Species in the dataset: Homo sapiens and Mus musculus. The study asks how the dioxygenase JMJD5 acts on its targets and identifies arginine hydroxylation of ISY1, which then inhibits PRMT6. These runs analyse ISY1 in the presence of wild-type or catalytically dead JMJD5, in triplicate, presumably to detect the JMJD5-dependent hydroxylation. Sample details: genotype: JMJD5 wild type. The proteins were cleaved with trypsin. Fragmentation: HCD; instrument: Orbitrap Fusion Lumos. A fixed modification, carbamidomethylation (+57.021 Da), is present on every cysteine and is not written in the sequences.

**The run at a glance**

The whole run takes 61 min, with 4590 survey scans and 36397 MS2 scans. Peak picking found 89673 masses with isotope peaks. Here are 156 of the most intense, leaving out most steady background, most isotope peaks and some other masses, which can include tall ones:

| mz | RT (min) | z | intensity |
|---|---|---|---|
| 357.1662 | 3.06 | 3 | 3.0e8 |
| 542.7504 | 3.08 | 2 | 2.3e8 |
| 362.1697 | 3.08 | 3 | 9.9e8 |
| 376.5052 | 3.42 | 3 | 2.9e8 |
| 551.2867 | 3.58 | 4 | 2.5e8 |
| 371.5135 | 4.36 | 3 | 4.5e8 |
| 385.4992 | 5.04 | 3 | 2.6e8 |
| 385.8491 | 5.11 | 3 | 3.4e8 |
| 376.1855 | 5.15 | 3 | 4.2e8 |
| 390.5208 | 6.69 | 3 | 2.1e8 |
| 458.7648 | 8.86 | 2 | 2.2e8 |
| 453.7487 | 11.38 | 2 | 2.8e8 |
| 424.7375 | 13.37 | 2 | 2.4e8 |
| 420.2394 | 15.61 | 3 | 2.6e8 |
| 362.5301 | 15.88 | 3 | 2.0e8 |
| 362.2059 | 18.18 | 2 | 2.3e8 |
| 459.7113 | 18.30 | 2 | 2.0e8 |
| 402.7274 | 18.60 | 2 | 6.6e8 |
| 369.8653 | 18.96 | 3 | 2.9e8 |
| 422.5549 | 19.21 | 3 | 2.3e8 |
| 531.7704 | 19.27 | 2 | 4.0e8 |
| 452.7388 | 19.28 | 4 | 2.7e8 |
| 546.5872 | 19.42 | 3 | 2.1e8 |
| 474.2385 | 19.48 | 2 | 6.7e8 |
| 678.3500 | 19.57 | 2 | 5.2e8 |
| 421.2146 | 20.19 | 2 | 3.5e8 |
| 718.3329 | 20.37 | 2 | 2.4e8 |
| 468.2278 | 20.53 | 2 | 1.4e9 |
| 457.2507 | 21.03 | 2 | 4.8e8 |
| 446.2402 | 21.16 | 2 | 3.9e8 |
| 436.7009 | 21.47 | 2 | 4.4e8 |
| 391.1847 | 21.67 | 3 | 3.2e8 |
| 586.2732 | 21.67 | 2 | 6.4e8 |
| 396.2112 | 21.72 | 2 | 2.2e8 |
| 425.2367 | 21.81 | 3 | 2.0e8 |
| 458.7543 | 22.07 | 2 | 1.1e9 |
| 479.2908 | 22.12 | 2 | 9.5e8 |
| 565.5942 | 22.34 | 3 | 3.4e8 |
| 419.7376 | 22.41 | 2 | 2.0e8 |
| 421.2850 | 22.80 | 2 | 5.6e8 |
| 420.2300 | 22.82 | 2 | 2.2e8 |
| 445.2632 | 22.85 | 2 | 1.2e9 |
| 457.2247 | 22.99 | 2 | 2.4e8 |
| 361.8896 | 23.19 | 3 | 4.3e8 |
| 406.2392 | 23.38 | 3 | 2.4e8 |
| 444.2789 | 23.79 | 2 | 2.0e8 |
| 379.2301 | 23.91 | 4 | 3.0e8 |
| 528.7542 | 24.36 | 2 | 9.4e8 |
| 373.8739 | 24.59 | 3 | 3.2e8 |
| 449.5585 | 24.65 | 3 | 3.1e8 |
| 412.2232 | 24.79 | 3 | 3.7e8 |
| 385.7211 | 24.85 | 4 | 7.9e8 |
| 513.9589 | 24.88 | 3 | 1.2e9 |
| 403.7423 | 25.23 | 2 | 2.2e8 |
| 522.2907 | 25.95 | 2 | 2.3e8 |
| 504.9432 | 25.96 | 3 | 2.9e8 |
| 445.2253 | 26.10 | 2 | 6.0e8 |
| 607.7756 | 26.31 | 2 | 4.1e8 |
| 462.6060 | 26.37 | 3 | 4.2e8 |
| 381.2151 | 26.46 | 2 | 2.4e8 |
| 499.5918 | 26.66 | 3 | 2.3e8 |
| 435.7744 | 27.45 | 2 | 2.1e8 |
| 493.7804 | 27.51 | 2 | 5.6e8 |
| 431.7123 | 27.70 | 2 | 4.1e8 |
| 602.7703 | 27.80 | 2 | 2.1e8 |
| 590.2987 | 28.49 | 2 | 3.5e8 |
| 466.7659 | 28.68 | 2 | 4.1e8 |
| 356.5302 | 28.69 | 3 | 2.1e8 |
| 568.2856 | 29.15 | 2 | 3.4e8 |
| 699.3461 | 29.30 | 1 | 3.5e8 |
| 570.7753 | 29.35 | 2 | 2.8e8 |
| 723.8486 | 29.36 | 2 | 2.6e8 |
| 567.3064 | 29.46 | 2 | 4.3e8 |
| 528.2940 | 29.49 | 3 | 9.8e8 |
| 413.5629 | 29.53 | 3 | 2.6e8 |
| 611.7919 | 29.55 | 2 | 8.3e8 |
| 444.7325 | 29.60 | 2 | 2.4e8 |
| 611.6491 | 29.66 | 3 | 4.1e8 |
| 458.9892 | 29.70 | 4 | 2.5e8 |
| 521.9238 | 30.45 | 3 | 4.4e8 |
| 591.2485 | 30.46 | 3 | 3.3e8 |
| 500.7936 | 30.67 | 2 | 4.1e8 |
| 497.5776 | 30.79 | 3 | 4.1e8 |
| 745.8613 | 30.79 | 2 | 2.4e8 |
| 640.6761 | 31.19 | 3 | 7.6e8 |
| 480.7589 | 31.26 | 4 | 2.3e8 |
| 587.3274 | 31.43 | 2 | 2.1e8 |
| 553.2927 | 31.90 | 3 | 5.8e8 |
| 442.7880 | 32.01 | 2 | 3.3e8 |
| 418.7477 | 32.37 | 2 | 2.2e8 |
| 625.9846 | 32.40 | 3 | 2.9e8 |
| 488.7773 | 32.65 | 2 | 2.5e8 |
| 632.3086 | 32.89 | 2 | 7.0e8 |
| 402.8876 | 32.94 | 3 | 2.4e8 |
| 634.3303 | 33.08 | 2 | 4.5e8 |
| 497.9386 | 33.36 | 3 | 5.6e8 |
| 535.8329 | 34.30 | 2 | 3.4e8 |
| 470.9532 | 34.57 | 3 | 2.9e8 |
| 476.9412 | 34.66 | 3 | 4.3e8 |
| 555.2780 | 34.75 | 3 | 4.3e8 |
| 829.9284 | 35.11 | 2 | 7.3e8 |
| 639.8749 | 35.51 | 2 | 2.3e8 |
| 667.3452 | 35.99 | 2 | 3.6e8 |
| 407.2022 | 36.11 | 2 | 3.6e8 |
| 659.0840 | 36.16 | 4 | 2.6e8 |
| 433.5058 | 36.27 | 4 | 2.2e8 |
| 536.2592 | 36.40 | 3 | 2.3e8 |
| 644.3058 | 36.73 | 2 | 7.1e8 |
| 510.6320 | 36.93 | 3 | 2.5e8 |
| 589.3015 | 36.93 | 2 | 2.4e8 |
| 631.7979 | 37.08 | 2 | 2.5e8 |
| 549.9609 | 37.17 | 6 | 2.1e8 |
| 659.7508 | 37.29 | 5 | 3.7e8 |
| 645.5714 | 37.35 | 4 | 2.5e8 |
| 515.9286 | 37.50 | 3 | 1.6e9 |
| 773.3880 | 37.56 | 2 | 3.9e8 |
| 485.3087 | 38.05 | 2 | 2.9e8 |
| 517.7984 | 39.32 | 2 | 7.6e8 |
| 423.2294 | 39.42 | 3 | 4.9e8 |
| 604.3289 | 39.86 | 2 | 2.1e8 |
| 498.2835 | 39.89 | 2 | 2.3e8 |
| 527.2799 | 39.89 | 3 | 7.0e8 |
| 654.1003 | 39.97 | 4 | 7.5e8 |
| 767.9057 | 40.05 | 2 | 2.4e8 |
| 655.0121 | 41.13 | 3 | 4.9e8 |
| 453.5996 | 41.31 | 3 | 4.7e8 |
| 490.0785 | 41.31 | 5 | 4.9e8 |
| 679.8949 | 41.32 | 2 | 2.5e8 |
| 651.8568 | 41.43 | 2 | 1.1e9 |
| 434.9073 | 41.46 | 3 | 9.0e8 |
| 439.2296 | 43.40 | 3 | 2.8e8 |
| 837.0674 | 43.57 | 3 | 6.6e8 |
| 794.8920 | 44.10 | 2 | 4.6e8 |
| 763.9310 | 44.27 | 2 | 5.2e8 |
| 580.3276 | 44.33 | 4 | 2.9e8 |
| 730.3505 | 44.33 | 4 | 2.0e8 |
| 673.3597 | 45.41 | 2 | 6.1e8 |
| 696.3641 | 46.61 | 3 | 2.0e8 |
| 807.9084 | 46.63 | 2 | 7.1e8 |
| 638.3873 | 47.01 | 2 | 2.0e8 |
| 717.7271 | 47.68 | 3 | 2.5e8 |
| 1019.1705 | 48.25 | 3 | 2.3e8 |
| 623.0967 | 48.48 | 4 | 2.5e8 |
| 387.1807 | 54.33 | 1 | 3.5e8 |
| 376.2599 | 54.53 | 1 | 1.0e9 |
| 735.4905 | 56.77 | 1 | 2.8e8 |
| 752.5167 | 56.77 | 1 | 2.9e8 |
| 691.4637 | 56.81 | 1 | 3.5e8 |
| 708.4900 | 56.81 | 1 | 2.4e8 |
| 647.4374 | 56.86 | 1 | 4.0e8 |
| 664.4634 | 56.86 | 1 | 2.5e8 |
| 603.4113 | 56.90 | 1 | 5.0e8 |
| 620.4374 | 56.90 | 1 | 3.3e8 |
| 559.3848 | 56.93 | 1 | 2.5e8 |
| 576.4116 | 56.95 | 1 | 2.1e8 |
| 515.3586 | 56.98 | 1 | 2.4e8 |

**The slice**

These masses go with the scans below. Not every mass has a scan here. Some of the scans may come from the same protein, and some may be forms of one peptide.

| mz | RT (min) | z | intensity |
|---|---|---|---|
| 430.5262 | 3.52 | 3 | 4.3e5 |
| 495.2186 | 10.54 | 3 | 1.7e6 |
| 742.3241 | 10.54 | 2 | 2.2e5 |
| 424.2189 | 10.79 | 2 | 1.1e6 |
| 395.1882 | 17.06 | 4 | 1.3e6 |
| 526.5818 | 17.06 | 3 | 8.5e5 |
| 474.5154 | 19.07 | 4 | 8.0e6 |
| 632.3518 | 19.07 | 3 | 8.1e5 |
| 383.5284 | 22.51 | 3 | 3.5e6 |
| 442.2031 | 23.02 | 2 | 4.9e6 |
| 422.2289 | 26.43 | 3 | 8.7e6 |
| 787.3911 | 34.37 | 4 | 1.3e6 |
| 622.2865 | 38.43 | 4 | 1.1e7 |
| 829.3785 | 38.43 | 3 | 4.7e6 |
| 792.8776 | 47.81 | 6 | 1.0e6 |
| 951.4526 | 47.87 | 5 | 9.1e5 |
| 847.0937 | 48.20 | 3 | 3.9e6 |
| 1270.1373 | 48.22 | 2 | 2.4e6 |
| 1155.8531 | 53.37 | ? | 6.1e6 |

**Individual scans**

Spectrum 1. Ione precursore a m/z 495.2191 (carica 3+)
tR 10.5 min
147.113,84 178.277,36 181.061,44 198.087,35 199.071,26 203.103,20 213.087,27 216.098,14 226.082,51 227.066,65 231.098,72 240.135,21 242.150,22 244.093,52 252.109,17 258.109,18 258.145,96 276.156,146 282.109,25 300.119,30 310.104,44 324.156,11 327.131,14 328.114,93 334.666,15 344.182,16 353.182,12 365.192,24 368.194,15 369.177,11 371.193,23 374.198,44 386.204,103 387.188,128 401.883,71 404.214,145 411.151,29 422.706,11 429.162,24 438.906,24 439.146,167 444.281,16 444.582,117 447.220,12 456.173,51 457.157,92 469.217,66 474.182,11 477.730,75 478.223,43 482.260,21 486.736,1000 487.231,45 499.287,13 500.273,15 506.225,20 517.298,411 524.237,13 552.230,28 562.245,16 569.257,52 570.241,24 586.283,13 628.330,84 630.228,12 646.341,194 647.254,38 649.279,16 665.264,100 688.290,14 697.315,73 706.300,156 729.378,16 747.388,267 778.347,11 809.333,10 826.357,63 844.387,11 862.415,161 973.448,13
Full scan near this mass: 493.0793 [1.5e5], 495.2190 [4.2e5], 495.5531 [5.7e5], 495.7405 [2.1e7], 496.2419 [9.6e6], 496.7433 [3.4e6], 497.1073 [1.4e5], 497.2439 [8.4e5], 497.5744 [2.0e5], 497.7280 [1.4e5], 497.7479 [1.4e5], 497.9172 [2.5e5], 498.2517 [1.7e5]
Best candidate: NHGPDSGIGSDNGEK, probability 0.90
Protein: Leucine-rich repeat and calponin homology domain-containing protein 2 (LRCH2, Q5VUJ6)
Peak annotations: 706.300 [y7], 276.156 [y2], 665.264 [b7], 258.145 [y2-H2O], 147.113 [y1], 647.254 [b7-H2O], 252.109 [b2], 649.279 [y6], 562.245 [y5], 688.290 [y7-H2O], 447.220 [y4], 778.347 [b8]
Probably co-isolated: QDTELQEK, charge 2, m/z 495.74; its peaks: 244.093 [b2], 404.214 [y3], 474.182 [b4], 517.298 [y4], 646.341 [y5], 747.388 [y6], 862.415 [y7]

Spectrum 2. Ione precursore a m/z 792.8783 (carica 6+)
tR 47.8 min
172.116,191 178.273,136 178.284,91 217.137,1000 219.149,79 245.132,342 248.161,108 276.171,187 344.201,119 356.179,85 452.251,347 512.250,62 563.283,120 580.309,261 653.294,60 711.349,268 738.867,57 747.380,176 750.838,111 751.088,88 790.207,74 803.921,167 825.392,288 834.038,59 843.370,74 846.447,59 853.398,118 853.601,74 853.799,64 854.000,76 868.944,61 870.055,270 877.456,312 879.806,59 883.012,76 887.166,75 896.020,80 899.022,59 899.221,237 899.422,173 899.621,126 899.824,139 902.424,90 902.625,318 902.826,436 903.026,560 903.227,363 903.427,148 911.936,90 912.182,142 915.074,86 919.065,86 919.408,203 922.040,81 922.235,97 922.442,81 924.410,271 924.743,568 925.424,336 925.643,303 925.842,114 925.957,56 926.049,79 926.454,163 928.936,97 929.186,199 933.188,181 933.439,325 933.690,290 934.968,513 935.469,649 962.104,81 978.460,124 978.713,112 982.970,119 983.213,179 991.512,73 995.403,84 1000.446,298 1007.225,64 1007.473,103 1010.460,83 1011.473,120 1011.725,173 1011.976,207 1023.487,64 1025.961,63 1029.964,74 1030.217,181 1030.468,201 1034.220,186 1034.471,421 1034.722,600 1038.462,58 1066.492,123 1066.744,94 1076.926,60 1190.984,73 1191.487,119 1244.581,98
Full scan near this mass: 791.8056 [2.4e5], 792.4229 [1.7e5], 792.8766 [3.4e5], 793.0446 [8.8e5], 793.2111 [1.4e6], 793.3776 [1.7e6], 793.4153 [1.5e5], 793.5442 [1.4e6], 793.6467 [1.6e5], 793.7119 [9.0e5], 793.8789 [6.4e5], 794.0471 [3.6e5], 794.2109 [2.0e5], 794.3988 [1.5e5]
Best candidate: MIVFKPYQASQHDMCRFHSEDYIDFLQRVSPTNMQGFTK, probability 0.90
Protein: Histone deacetylase 3 (HDAC3, O15379)
Peak annotations: 217.137 [a2], 935.469 [y16^2 isotope], 924.743 [b22^3 isotope], 934.968 [y16^2], 452.251 [y4], 245.132 [b2], 877.456 [y15^2], 1000.446 [b24^3], 825.392 [y7], 924.410 [b22^3], 870.055 [b21^3], 711.349 [y6], 580.309 [y5], 747.380 [y13^2], 803.921 [y14^2], 563.283 [y5-NH3], 344.201 [b3], 248.161 [y2], 356.179 [y6^2], 962.104 [b23^3], 991.512 [y17^2], 1023.487 [y9], 512.250 [y9^2], 868.944 [y15-NH3^2], 738.867 [y13-NH3^2], 925.957 [y16-H2O^2]

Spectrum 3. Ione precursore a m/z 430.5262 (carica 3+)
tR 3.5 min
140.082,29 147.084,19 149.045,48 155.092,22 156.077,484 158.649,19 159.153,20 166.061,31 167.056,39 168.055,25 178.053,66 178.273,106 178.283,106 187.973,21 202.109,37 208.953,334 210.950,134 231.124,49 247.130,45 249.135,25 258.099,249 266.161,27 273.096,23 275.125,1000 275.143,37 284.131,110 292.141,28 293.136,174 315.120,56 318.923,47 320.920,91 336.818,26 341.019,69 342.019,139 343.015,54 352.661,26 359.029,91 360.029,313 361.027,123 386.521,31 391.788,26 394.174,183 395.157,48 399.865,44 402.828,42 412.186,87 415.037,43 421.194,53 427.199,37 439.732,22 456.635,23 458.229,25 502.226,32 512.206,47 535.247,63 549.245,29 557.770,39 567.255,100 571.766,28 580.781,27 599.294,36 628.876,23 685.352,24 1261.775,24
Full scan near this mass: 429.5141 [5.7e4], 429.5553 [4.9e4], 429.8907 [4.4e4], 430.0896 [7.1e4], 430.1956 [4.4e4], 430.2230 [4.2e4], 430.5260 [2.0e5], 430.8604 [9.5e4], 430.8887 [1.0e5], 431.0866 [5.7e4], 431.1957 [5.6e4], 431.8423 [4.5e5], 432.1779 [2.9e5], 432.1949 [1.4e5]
Best candidate: none found

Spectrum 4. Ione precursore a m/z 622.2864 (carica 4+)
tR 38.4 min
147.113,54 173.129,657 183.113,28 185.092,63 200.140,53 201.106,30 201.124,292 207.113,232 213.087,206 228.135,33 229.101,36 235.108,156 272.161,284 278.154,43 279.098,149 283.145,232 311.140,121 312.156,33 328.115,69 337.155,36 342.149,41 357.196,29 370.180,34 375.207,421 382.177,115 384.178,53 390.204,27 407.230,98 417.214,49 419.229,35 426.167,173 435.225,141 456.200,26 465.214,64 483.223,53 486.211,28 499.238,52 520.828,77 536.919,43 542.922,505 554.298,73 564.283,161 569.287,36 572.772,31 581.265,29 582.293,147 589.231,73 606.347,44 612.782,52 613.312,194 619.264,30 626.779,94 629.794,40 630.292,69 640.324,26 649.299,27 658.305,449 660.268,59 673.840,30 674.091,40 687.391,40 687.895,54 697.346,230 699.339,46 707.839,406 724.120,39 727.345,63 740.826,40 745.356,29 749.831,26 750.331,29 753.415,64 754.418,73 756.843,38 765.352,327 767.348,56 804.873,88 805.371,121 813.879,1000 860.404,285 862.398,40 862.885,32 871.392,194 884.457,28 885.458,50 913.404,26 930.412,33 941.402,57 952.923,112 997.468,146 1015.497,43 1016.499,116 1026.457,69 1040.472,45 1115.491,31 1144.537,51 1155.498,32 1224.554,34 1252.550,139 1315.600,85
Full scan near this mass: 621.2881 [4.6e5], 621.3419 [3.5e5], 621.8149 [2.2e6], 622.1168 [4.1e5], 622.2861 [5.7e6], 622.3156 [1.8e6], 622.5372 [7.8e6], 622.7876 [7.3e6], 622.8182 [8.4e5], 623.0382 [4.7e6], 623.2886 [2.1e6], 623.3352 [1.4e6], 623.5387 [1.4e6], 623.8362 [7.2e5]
Best candidate: TVAYFYDPDVGNFHYGAGHPMK, probability 0.99
Protein: Histone deacetylase 3 (HDAC3, O15379)
Peak annotations: 173.129 [a2], 542.922 [y15^3], 658.305 [y12^2], 375.207 [y3], 707.839 [y13^2], 765.352 [y14^2], 201.124 [b2], 860.404 [y8], 272.161 [b3], 283.145 [int(YF-CO)], 207.113 [int(AY-CO)], 697.346 [y7], 213.087 [int(DP)], 871.392 [y16^2], 426.167 [int(FYD)], 564.283 [b5-H2O], 235.108 [int(AY)], 279.098 [int(YD)], 582.293 [b5], 997.468 [y9], 435.225 [b4], 311.140 [int(YF)], 805.371 [y15-NH3^2], 382.177 [int(AYF)], 952.923 [y17^2], 407.230 [a4], 1315.600 [y12], 589.231 [int(YFYD)], 554.298 [a5], 328.115 [int(DPD)], 630.292 [int(PDVGNF)], 1026.457 [y18^2], 185.092 [int(DP-CO)], 727.345 [b6-H2O], 147.113 [y1], 483.223 [int(PDVGN)], 499.238 [y9^2], 1144.537 [y10], 417.214 [b4-H2O], 278.154 [y2], 629.794 [y11^2], 756.843 [y14-NH3^2], 569.287 [y5], 229.101 [int(PM)], 312.156 [y6-NH3^2], 862.885 [y16-NH3^2], 572.772 [y10^2], 201.106 [int(PM-CO)], 357.196 [y3-H2O], 581.265 [y16^3], 745.356 [b6], 183.113 [b2-H2O], 456.200 [int(GNFH)], 640.324 [y6]

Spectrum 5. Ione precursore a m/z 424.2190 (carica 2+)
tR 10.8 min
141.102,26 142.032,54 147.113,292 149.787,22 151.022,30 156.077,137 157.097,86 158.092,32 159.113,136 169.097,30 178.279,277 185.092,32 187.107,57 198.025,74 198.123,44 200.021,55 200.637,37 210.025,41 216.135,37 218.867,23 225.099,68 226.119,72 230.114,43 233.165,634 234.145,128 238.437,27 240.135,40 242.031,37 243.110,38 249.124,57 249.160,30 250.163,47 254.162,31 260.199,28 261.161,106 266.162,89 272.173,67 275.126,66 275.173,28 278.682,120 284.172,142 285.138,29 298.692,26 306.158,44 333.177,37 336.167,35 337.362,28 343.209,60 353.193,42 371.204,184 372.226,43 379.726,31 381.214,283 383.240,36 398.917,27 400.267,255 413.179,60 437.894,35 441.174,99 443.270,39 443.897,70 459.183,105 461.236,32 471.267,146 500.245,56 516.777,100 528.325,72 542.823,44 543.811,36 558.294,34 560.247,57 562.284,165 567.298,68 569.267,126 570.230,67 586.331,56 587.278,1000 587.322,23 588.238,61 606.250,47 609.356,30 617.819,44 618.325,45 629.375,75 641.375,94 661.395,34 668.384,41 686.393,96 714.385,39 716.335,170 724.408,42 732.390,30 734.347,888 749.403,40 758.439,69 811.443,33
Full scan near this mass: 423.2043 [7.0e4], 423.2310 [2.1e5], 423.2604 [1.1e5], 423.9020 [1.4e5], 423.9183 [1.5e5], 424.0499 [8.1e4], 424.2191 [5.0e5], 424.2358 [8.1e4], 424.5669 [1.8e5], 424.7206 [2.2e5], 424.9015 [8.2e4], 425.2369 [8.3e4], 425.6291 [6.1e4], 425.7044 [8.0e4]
Best candidate: IFSESHK, probability 0.95
Protein: Integrator complex subunit 13 (INTS13, Q9NVM9)
Peak annotations: 587.278 [y5], 734.347 [y6], 233.165 [a2], 147.113 [y1], 371.204 [y3], 716.335 [y6-H2O], 284.172 [y2], 569.267 [y5-H2O], 261.161 [b2], 441.174 [int(SESH)], 266.162 [y2-H2O], 225.099 [int(SH)], 500.245 [y4], 353.193 [y3-H2O], 285.138 [y5-H2O^2]
Probably co-isolated: SVRQIGTQPRK, charge 3, m/z 423.92; its peaks: 187.107 [b2], 343.209 [b3], 400.267 [y3], 471.267 [b4], 528.325 [y4], 629.375 [y5], 641.375 [b6], 686.393 [y6]

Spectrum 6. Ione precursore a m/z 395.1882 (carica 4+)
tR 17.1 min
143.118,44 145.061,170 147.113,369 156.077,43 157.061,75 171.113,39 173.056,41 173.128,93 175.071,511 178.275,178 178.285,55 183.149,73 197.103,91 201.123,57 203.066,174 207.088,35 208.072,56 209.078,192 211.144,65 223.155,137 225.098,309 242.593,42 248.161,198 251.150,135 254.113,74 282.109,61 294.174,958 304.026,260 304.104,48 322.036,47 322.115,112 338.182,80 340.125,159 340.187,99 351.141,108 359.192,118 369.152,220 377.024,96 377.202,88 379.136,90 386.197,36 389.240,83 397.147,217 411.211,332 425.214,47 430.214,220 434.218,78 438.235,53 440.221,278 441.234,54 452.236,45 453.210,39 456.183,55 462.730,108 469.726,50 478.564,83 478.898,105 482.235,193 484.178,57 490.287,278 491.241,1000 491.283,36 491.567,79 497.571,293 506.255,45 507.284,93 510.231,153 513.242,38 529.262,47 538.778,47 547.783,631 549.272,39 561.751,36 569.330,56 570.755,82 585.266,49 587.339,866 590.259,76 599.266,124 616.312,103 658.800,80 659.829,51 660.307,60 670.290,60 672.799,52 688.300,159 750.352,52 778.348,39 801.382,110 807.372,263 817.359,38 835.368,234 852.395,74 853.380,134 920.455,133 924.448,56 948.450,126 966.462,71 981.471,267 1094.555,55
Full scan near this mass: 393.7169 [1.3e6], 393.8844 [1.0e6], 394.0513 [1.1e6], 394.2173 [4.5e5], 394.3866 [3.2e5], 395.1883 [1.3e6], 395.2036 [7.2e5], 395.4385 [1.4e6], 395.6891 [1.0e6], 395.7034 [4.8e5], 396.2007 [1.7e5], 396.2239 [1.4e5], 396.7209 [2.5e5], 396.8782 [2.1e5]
Best candidate: SGDSHLGGGSREGSFK, probability 0.99
Protein: Integrator complex subunit 13 (INTS13, Q9NVM9)
Peak annotations: 491.241 [y10^2], 547.783 [y11^2], 147.113 [y1], 411.211 [y12^3], 497.571 [y15^3], 440.221 [y13^3], 981.471 [y10], 397.147 [int(GDSH)], 482.235 [y10-H2O^2], 145.061 [b2], 340.125 [int(DSH)], 599.266 [b13^2], 322.115 [int(DSH-H2O)], 462.730 [y9^2], 478.898 [y14^3 isotope], 616.312 [y12^2], 478.564 [y14^3], 570.755 [b12^2], 338.182 [int(SHL)], 434.218 [y8^2], 590.259 [b13-H2O^2], 484.178 [b5], 924.448 [y9], 1094.555 [y11], 456.183 [a5], 438.235 [y4], 659.829 [y13^2], 538.778 [y11-H2O^2], 425.214 [y8-H2O^2], 242.593 [b5^2], 549.272 [y5-H2O], 453.210 [int(DSHL)], 561.751 [b12-H2O^2]

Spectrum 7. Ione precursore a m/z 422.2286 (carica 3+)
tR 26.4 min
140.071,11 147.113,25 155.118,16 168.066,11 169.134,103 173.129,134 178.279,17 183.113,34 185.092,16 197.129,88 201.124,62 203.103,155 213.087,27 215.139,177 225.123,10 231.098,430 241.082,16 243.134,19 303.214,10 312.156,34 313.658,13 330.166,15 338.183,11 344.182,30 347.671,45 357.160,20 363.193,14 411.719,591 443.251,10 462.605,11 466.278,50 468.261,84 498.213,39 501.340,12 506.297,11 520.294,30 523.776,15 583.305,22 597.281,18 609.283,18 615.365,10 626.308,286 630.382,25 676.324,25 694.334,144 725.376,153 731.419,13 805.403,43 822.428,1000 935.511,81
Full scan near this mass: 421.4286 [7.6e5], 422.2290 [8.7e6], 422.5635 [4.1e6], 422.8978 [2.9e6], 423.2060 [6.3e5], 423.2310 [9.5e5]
Best candidate: VTEIPVCYRK, probability 0.99
Protein: Leucine-rich repeat and calponin homology domain-containing protein 2 (LRCH2, Q5VUJ6)
Peak annotations: 822.428 [y6], 411.719 [y6^2], 231.098 [int(TE)], 626.308 [y4], 215.139 [int(EI-CO)], 203.103 [int(TE-CO)], 725.376 [y5], 173.129 [a2], 169.134 [int(PV-CO)], 197.129 [int(PV)], 468.261 [y7^2], 935.511 [y7], 201.124 [b2], 466.278 [y3], 805.403 [y6-NH3], 183.113 [b2-H2O], 312.156 [b3-H2O], 344.182 [int(TEI)], 213.087 [int(TE-H2O)], 676.324 [int(PVCYR)], 147.113 [y1], 583.305 [y9^2], 357.160 [int(PVC)], 243.134 [int(EI)], 609.283 [y4-NH3], 330.166 [b3], 523.776 [y8-H2O^2], 363.193 [y5^2], 313.658 [y4^2], 443.251 [b4], 303.214 [y2], 225.123 [int(EI-H2O)]

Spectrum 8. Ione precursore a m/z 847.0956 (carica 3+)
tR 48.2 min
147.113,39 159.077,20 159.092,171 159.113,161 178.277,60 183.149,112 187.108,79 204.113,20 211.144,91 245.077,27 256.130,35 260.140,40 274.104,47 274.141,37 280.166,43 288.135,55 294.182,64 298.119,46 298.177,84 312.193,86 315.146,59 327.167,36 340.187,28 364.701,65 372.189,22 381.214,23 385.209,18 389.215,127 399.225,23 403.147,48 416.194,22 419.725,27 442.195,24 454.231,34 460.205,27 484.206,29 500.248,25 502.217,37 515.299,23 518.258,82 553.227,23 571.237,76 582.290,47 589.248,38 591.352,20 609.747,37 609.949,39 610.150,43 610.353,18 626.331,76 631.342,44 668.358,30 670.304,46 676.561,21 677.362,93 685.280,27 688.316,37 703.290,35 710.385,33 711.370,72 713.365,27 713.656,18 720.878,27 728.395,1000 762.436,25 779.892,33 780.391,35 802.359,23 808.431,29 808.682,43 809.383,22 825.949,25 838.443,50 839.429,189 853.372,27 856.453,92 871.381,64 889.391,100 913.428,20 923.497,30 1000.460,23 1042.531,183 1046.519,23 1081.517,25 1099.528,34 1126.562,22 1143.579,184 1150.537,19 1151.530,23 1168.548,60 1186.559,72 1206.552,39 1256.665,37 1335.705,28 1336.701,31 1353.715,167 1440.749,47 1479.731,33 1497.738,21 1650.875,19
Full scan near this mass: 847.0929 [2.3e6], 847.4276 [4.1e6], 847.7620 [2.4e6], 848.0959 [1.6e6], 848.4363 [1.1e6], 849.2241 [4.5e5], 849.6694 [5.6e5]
Best candidate: SVSADEVNSPLSPLTWQPLENQK, probability 0.99
Protein: Leucine-rich repeat and calponin homology domain-containing protein 2 (LRCH2, Q5VUJ6)
Peak annotations: 728.395 [y6], 839.429 [y7-NH3], 1143.579 [y9], 1042.531 [y8], 159.092 [immonium W], 1353.715 [y11], 159.113 [a2], 389.215 [y3], 183.149 [int(PL-CO)], 889.391 [b9], 677.362 [y11^2], 856.453 [y7], 211.144 [int(PL)], 312.193 [int(PLT)], 298.177 [int(SPL)], 518.258 [y4], 187.108 [b2], 571.237 [b6-H2O], 626.331 [int(PLTWQ)], 711.370 [y6-NH3], 1186.559 [b12], 364.701 [y6^2], 871.381 [b9-H2O], 294.182 [int(PLT-H2O)], 1168.548 [b12-H2O], 315.146 [int(WQ)], 288.135 [int(TW)], 838.443 [y7-H2O], 403.147 [int(SADE)], 274.104 [int(SAD)], 1440.749 [y12], 582.290 [int(PLENQ)], 670.304 [b7-H2O], 631.342 [y5], 280.166 [int(SPL-H2O)], 260.140 [int(TW-CO)], 147.113 [y1], 589.248 [b6], 688.316 [b7], 274.141 [b3], 1256.665 [y10], 327.167 [b4-H2O], 256.130 [b3-H2O], 1099.528 [b11], 454.231 [int(PLEN)], 1479.731 [b15-H2O], 710.385 [y6-H2O], 1336.701 [y11-NH3], 668.358 [y11-H2O^2], 1335.705 [y11-H2O], 340.187 [int(PLE)], 460.205 [b5], 419.725 [y7-H2O^2], 245.077 [int(DE)], 720.878 [y12^2], 500.248 [y4-H2O], 1081.517 [b11-H2O], 825.949 [y14^2], 442.195 [b5-H2O], 802.359 [b8], 399.225 [int(SPLT)], 372.189 [y3-NH3], 416.194 [int(TWQ)], 1126.562 [y9-NH3], 1497.738 [b15], 159.077 [int(SA)], 1650.875 [y14], 385.209 [int(SPLS)]

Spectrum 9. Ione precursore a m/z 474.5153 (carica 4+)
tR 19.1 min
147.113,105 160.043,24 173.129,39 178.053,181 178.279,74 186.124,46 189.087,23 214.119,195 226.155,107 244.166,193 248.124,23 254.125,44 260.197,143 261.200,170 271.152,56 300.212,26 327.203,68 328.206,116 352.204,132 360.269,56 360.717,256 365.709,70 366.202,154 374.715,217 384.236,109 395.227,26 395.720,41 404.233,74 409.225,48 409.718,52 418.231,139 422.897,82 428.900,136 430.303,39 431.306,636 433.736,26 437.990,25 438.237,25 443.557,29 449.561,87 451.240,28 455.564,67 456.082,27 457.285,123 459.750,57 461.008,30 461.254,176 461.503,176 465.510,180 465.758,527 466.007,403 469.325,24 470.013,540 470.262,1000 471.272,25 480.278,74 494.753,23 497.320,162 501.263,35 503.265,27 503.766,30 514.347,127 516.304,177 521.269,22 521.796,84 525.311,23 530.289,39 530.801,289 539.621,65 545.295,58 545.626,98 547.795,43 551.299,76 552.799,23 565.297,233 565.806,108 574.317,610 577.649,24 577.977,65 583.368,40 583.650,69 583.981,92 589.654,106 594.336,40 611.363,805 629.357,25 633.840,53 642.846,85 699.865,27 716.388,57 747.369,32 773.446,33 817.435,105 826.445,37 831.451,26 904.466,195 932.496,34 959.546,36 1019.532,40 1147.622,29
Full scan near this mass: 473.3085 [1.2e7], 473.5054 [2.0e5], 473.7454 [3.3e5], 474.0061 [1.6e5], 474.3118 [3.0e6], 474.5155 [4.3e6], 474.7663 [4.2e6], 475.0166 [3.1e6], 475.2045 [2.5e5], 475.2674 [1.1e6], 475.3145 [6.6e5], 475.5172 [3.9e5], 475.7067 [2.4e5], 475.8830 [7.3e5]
Best candidate: NRILNHSTSVMRNKPK, probability 0.99
Protein: Leucine-rich repeat and calponin homology domain-containing protein 2 (LRCH2, Q5VUJ6)
Peak annotations: 470.262 [precursor-NH3^4], 611.363 [b5], 574.317 [y10^2], 470.013 [precursor-H2O^4], 530.801 [y9^2], 374.715 [b6^2], 244.166 [y2], 497.320 [b4], 366.202 [b6-NH3^2], 418.231 [b7^2], 428.900 [y11^3], 384.236 [b3], 565.806 [y10-NH3^2], 226.155 [y2-H2O], 147.113 [y1], 583.981 [b15^3 isotope], 642.846 [y11^2], 521.796 [y9-H2O^2], 551.299 [b14^3], 480.278 [y8^2], 365.709 [b6-H2O^2], 583.650 [b15^3], 459.750 [b8-H2O^2], 271.152 [b2], 633.840 [y11-H2O^2], 409.718 [b7-NH3^2], 409.225 [b7-H2O^2], 254.125 [b2-NH3], 583.368 [a5], 594.336 [y15^3], 530.289 [int(MRNK)], 826.445 [b14^2], 959.546 [y8], 501.263 [int(VMRN)], 773.446 [y6], 503.766 [b9-H2O^2 isotope], 1147.622 [y10], 699.865 [y12^2], 503.265 [b9-H2O^2], 471.272 [y8-H2O^2], 469.325 [a4], 552.799 [b10-H2O^2], 189.087 [int(ST)]

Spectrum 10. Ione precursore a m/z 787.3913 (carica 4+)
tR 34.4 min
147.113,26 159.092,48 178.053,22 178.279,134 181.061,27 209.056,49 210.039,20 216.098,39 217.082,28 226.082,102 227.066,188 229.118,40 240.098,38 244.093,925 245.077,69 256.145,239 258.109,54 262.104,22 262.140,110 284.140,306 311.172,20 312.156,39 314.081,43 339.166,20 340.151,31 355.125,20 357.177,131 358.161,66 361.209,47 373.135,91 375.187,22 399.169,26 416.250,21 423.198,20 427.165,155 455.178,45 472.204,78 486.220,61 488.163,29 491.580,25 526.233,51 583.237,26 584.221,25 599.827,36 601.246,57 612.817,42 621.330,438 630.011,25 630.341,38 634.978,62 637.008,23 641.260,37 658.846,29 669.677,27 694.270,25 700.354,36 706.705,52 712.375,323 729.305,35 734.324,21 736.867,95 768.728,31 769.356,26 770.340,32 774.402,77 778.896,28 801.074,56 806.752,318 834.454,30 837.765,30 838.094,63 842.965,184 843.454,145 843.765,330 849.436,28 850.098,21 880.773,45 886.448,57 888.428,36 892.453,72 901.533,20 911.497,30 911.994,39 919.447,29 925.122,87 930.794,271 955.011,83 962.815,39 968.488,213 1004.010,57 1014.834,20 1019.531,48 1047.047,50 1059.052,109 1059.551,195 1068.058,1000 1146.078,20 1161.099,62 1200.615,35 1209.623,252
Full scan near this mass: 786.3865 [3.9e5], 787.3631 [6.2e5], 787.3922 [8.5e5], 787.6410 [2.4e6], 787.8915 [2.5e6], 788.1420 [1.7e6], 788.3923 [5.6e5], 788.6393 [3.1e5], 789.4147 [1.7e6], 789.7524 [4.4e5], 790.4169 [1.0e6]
Best candidate: DQIDEQPWPESHPIIWQSEERRRSK, probability 0.99
Protein: Leucine-rich repeat and calponin homology domain-containing protein 2 (LRCH2, Q5VUJ6)
Peak annotations: 1068.058 [y17^2], 244.093 [b2], 712.375 [y17^3], 806.752 [y19^3], 284.140 [int(PW)], 930.794 [y22^3], 1209.623 [y19^2], 256.145 [int(PW-CO)], 968.488 [y23^3], 1059.551 [y17-NH3^2], 227.066 [b2-NH3], 842.965 [y13^2], 357.177 [b3], 1059.052 [y17-H2O^2], 226.082 [b2-H2O], 373.135 [int(DEQ)], 955.011 [y15^2], 472.204 [b4], 774.402 [y18^3], 892.453 [y21^3], 245.077 [int(DE)], 358.161 [int(IDE)], 1161.099 [y18^2], 486.220 [int(QIDE)], 601.246 [b5], 258.109 [int(EQ)], 1019.531 [y16^2], 159.092 [immonium W], 455.178 [b4-NH3], 229.118 [int(ID)], 216.098 [a2], 911.994 [y14^2 isotope], 240.098 [int(EQ-H2O)], 729.305 [b6], 1200.615 [y19-H2O^2], 340.151 [b3-NH3], 911.497 [y14^2], 834.454 [y13-NH3^2], 849.436 [y20^3], 217.082 [int(ES)], 583.237 [b5-H2O], 147.113 [y1], 584.221 [b5-NH3], 637.008 [y15^3], 416.250 [y6^2], 734.324 [int(PWPESH)], 355.125 [int(DEQ-H2O)], 339.166 [b3-H2O]

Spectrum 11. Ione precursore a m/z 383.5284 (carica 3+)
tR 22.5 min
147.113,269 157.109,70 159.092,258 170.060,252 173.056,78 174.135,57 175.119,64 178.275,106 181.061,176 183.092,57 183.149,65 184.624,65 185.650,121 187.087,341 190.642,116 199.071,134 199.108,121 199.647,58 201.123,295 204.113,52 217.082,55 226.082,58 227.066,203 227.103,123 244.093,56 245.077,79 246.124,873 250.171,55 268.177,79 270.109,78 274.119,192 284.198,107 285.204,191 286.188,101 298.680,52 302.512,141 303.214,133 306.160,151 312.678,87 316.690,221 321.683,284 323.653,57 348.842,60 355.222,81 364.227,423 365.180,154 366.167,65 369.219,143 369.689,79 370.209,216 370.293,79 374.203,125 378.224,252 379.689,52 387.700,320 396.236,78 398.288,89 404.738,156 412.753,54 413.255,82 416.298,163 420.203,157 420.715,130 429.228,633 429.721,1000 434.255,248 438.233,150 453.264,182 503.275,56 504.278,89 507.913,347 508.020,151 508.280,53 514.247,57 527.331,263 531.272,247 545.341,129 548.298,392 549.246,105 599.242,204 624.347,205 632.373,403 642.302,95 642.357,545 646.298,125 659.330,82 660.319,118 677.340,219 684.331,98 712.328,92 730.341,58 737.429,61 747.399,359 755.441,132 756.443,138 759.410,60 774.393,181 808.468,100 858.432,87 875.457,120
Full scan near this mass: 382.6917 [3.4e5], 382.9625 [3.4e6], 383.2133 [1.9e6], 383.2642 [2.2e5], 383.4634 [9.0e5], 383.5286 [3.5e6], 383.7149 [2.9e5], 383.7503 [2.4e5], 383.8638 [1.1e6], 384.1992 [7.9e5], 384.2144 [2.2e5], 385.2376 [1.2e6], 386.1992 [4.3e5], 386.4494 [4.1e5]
Best candidate: SWQDSERLK, probability 0.90; alternatively SWQDSELRK, probability 0.10
Protein: Integrator complex subunit 13 (INTS13, Q9NVM9)
Peak annotations, assuming the first: 429.721 [y7-NH3^2], 246.124 [a2], 429.228 [y7-H2O^2], 632.373 [y5], 747.399 [y6], 147.113 [y1], 527.331 [y4-H2O], 159.092 [immonium W], 531.272 [y8^2], 316.690 [y5^2], 274.119 [b2], 416.298 [y3], 438.233 [y7^2], 545.341 [y4], 374.203 [y6^2], 875.457 [y7], 858.432 [y7-NH3]
Probably co-isolated: RKLEDLPENMRK, charge 4, m/z 382.96; its peaks: 285.204 [b2], 303.214 [y2], 398.288 [b3], 434.255 [y3], 548.298 [y4], 642.357 [b5], 677.340 [y5], 755.441 [b6], 774.393 [y6]

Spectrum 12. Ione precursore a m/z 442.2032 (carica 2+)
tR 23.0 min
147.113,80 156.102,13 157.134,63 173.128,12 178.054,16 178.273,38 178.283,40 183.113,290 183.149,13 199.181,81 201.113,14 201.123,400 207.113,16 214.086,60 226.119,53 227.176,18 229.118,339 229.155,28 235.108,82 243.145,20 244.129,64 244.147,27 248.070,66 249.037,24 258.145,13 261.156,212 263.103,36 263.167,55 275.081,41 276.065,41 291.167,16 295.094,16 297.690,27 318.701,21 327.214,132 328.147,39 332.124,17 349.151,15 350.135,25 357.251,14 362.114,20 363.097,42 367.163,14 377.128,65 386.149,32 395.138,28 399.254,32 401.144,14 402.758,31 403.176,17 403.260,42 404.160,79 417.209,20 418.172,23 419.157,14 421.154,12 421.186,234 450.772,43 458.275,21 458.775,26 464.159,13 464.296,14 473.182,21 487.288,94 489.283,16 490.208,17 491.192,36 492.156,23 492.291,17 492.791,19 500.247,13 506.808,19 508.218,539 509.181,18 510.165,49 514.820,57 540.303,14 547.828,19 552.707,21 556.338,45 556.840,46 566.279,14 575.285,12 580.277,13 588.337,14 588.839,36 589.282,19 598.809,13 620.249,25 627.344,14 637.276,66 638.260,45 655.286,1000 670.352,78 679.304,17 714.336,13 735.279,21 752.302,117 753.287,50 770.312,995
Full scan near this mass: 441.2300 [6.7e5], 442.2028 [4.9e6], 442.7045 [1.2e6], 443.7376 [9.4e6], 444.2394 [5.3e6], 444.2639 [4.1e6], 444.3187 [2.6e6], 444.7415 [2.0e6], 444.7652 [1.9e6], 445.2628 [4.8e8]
Best candidate: LDFSCNK, probability 0.99
Protein: Leucine-rich repeat and calponin homology domain-containing protein 2 (LRCH2, Q5VUJ6) (or a close relative)
Peak annotations: 655.286 [y5], 770.312 [y6], 508.218 [y4], 201.123 [a2], 229.118 [b2], 421.186 [y3], 261.156 [y2], 752.302 [y6-H2O], 235.108 [int(FS)], 147.113 [y1], 404.160 [y3-NH3], 637.276 [y5-H2O], 248.070 [int(SC)], 377.128 [int(FSC-H2O)], 244.129 [y2-NH3], 753.287 [y6-NH3], 510.165 [int(DFSC)], 638.260 [y5-NH3], 275.081 [int(CN)], 328.147 [y5^2], 263.103 [int(DF)], 491.192 [y4-NH3], 395.138 [int(FSC)], 350.135 [int(DFS)], 362.114 [int(SCN)], 243.145 [y2-H2O], 509.181 [int(FSCN)], 490.208 [y4-H2O], 332.124 [int(DFS-H2O)], 403.176 [y3-H2O], 207.113 [int(FS-CO)]

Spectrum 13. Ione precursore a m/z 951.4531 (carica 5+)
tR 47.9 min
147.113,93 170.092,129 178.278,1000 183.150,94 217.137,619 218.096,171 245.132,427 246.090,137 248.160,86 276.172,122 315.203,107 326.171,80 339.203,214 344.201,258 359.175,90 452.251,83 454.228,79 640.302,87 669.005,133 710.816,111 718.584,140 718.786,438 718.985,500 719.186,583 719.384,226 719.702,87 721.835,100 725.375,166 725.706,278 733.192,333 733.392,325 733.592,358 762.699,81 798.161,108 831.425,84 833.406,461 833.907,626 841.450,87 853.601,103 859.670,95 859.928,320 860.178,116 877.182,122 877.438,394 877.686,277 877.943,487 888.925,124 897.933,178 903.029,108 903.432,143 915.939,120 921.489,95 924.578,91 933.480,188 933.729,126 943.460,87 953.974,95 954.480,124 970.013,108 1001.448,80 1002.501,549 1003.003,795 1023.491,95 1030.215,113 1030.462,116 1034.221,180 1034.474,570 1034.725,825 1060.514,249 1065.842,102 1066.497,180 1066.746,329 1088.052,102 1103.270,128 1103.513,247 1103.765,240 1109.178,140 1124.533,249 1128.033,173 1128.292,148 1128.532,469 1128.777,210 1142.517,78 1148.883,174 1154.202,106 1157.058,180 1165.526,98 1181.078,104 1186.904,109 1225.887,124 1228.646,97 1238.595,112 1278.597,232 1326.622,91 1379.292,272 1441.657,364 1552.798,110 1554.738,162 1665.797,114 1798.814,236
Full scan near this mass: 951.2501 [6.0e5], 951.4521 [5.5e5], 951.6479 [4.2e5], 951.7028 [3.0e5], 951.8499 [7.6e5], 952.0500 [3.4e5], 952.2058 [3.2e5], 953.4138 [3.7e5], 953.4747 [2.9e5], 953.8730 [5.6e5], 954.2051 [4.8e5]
Best candidate: MIVFKPYQASQHDMCRFHSEDYIDFLQRVSPTNMQGFTK via the M+1 peak, probability 0.60; alternatively other, probability 0.40
Protein: Histone deacetylase 3 (HDAC3, O15379), if the peptide is right
Peak annotations: 217.137 [a2], 245.132 [b2], 344.201 [b3], 1238.595 [y21^2], 1023.491 [y9], 147.113 [y1], 248.160 [y2], 452.251 [y4]

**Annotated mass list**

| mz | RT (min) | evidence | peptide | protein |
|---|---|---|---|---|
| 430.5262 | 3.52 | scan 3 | unknown | - |
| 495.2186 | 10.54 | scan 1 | NHGPDSGIGSDNGEK | LRCH2 |
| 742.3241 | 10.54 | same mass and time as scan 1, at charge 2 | NHGPDSGIGSDNGEK | LRCH2 |
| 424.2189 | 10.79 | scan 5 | IFSESHK | INTS13 |
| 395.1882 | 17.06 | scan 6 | SGDSHLGGGSREGSFK | INTS13 |
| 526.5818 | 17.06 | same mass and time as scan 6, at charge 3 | SGDSHLGGGSREGSFK | INTS13 |
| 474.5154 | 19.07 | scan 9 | NRILNHSTSVMRNKPK | LRCH2 |
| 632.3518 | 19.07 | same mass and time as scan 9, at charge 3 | NRILNHSTSVMRNKPK | LRCH2 |
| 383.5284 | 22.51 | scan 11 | SWQDSERLK | INTS13 |
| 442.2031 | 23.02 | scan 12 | LDFSCNK | LRCH2 (or a close relative) |
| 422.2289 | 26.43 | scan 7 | VTEIPVCYRK | LRCH2 |
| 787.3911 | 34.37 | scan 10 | DQIDEQPWPESHPIIWQSEERRRSK | LRCH2 |
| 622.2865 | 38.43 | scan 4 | TVAYFYDPDVGNFHYGAGHPMK | HDAC3 |
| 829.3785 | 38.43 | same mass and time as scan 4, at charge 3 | TVAYFYDPDVGNFHYGAGHPMK | HDAC3 |
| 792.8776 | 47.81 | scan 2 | MIVFKPYQASQHDMCRFHSEDYIDFLQRVSPTNMQGFTK | HDAC3 |
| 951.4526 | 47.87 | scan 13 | MIVFKPYQASQHDMCRFHSEDYIDFLQRVSPTNMQGFTK via the M+1 peak (uncertain) | HDAC3, if the peptide is right |
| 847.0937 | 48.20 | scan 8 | SVSADEVNSPLSPLTWQPLENQK | LRCH2 |
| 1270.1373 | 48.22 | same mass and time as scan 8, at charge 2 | SVSADEVNSPLSPLTWQPLENQK | LRCH2 |
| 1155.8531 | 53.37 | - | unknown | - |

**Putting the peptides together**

- Scans 1, 7, 8, 9, 10 and 12: 6 peptides of Leucine-rich repeat and calponin homology domain-containing protein 2 (LRCH2, Q5VUJ6). These scans cover residues 252-268, 342-356, 487-502 and 510-557 of its 765 residues. 1 of the peptides could also come from a close relative.
- Scans 2 and 4: 2 peptides of Histone deacetylase 3 (HDAC3, O15379). These scans cover residues 4-25 and 45-83 of its 428 residues. Scan 13 may belong here too.
- Scans 5, 6 and 11: 3 peptides of Integrator complex subunit 13 (INTS13, Q9NVM9). These scans cover residues 3-9, 296-311 and 596-604 of its 706 residues.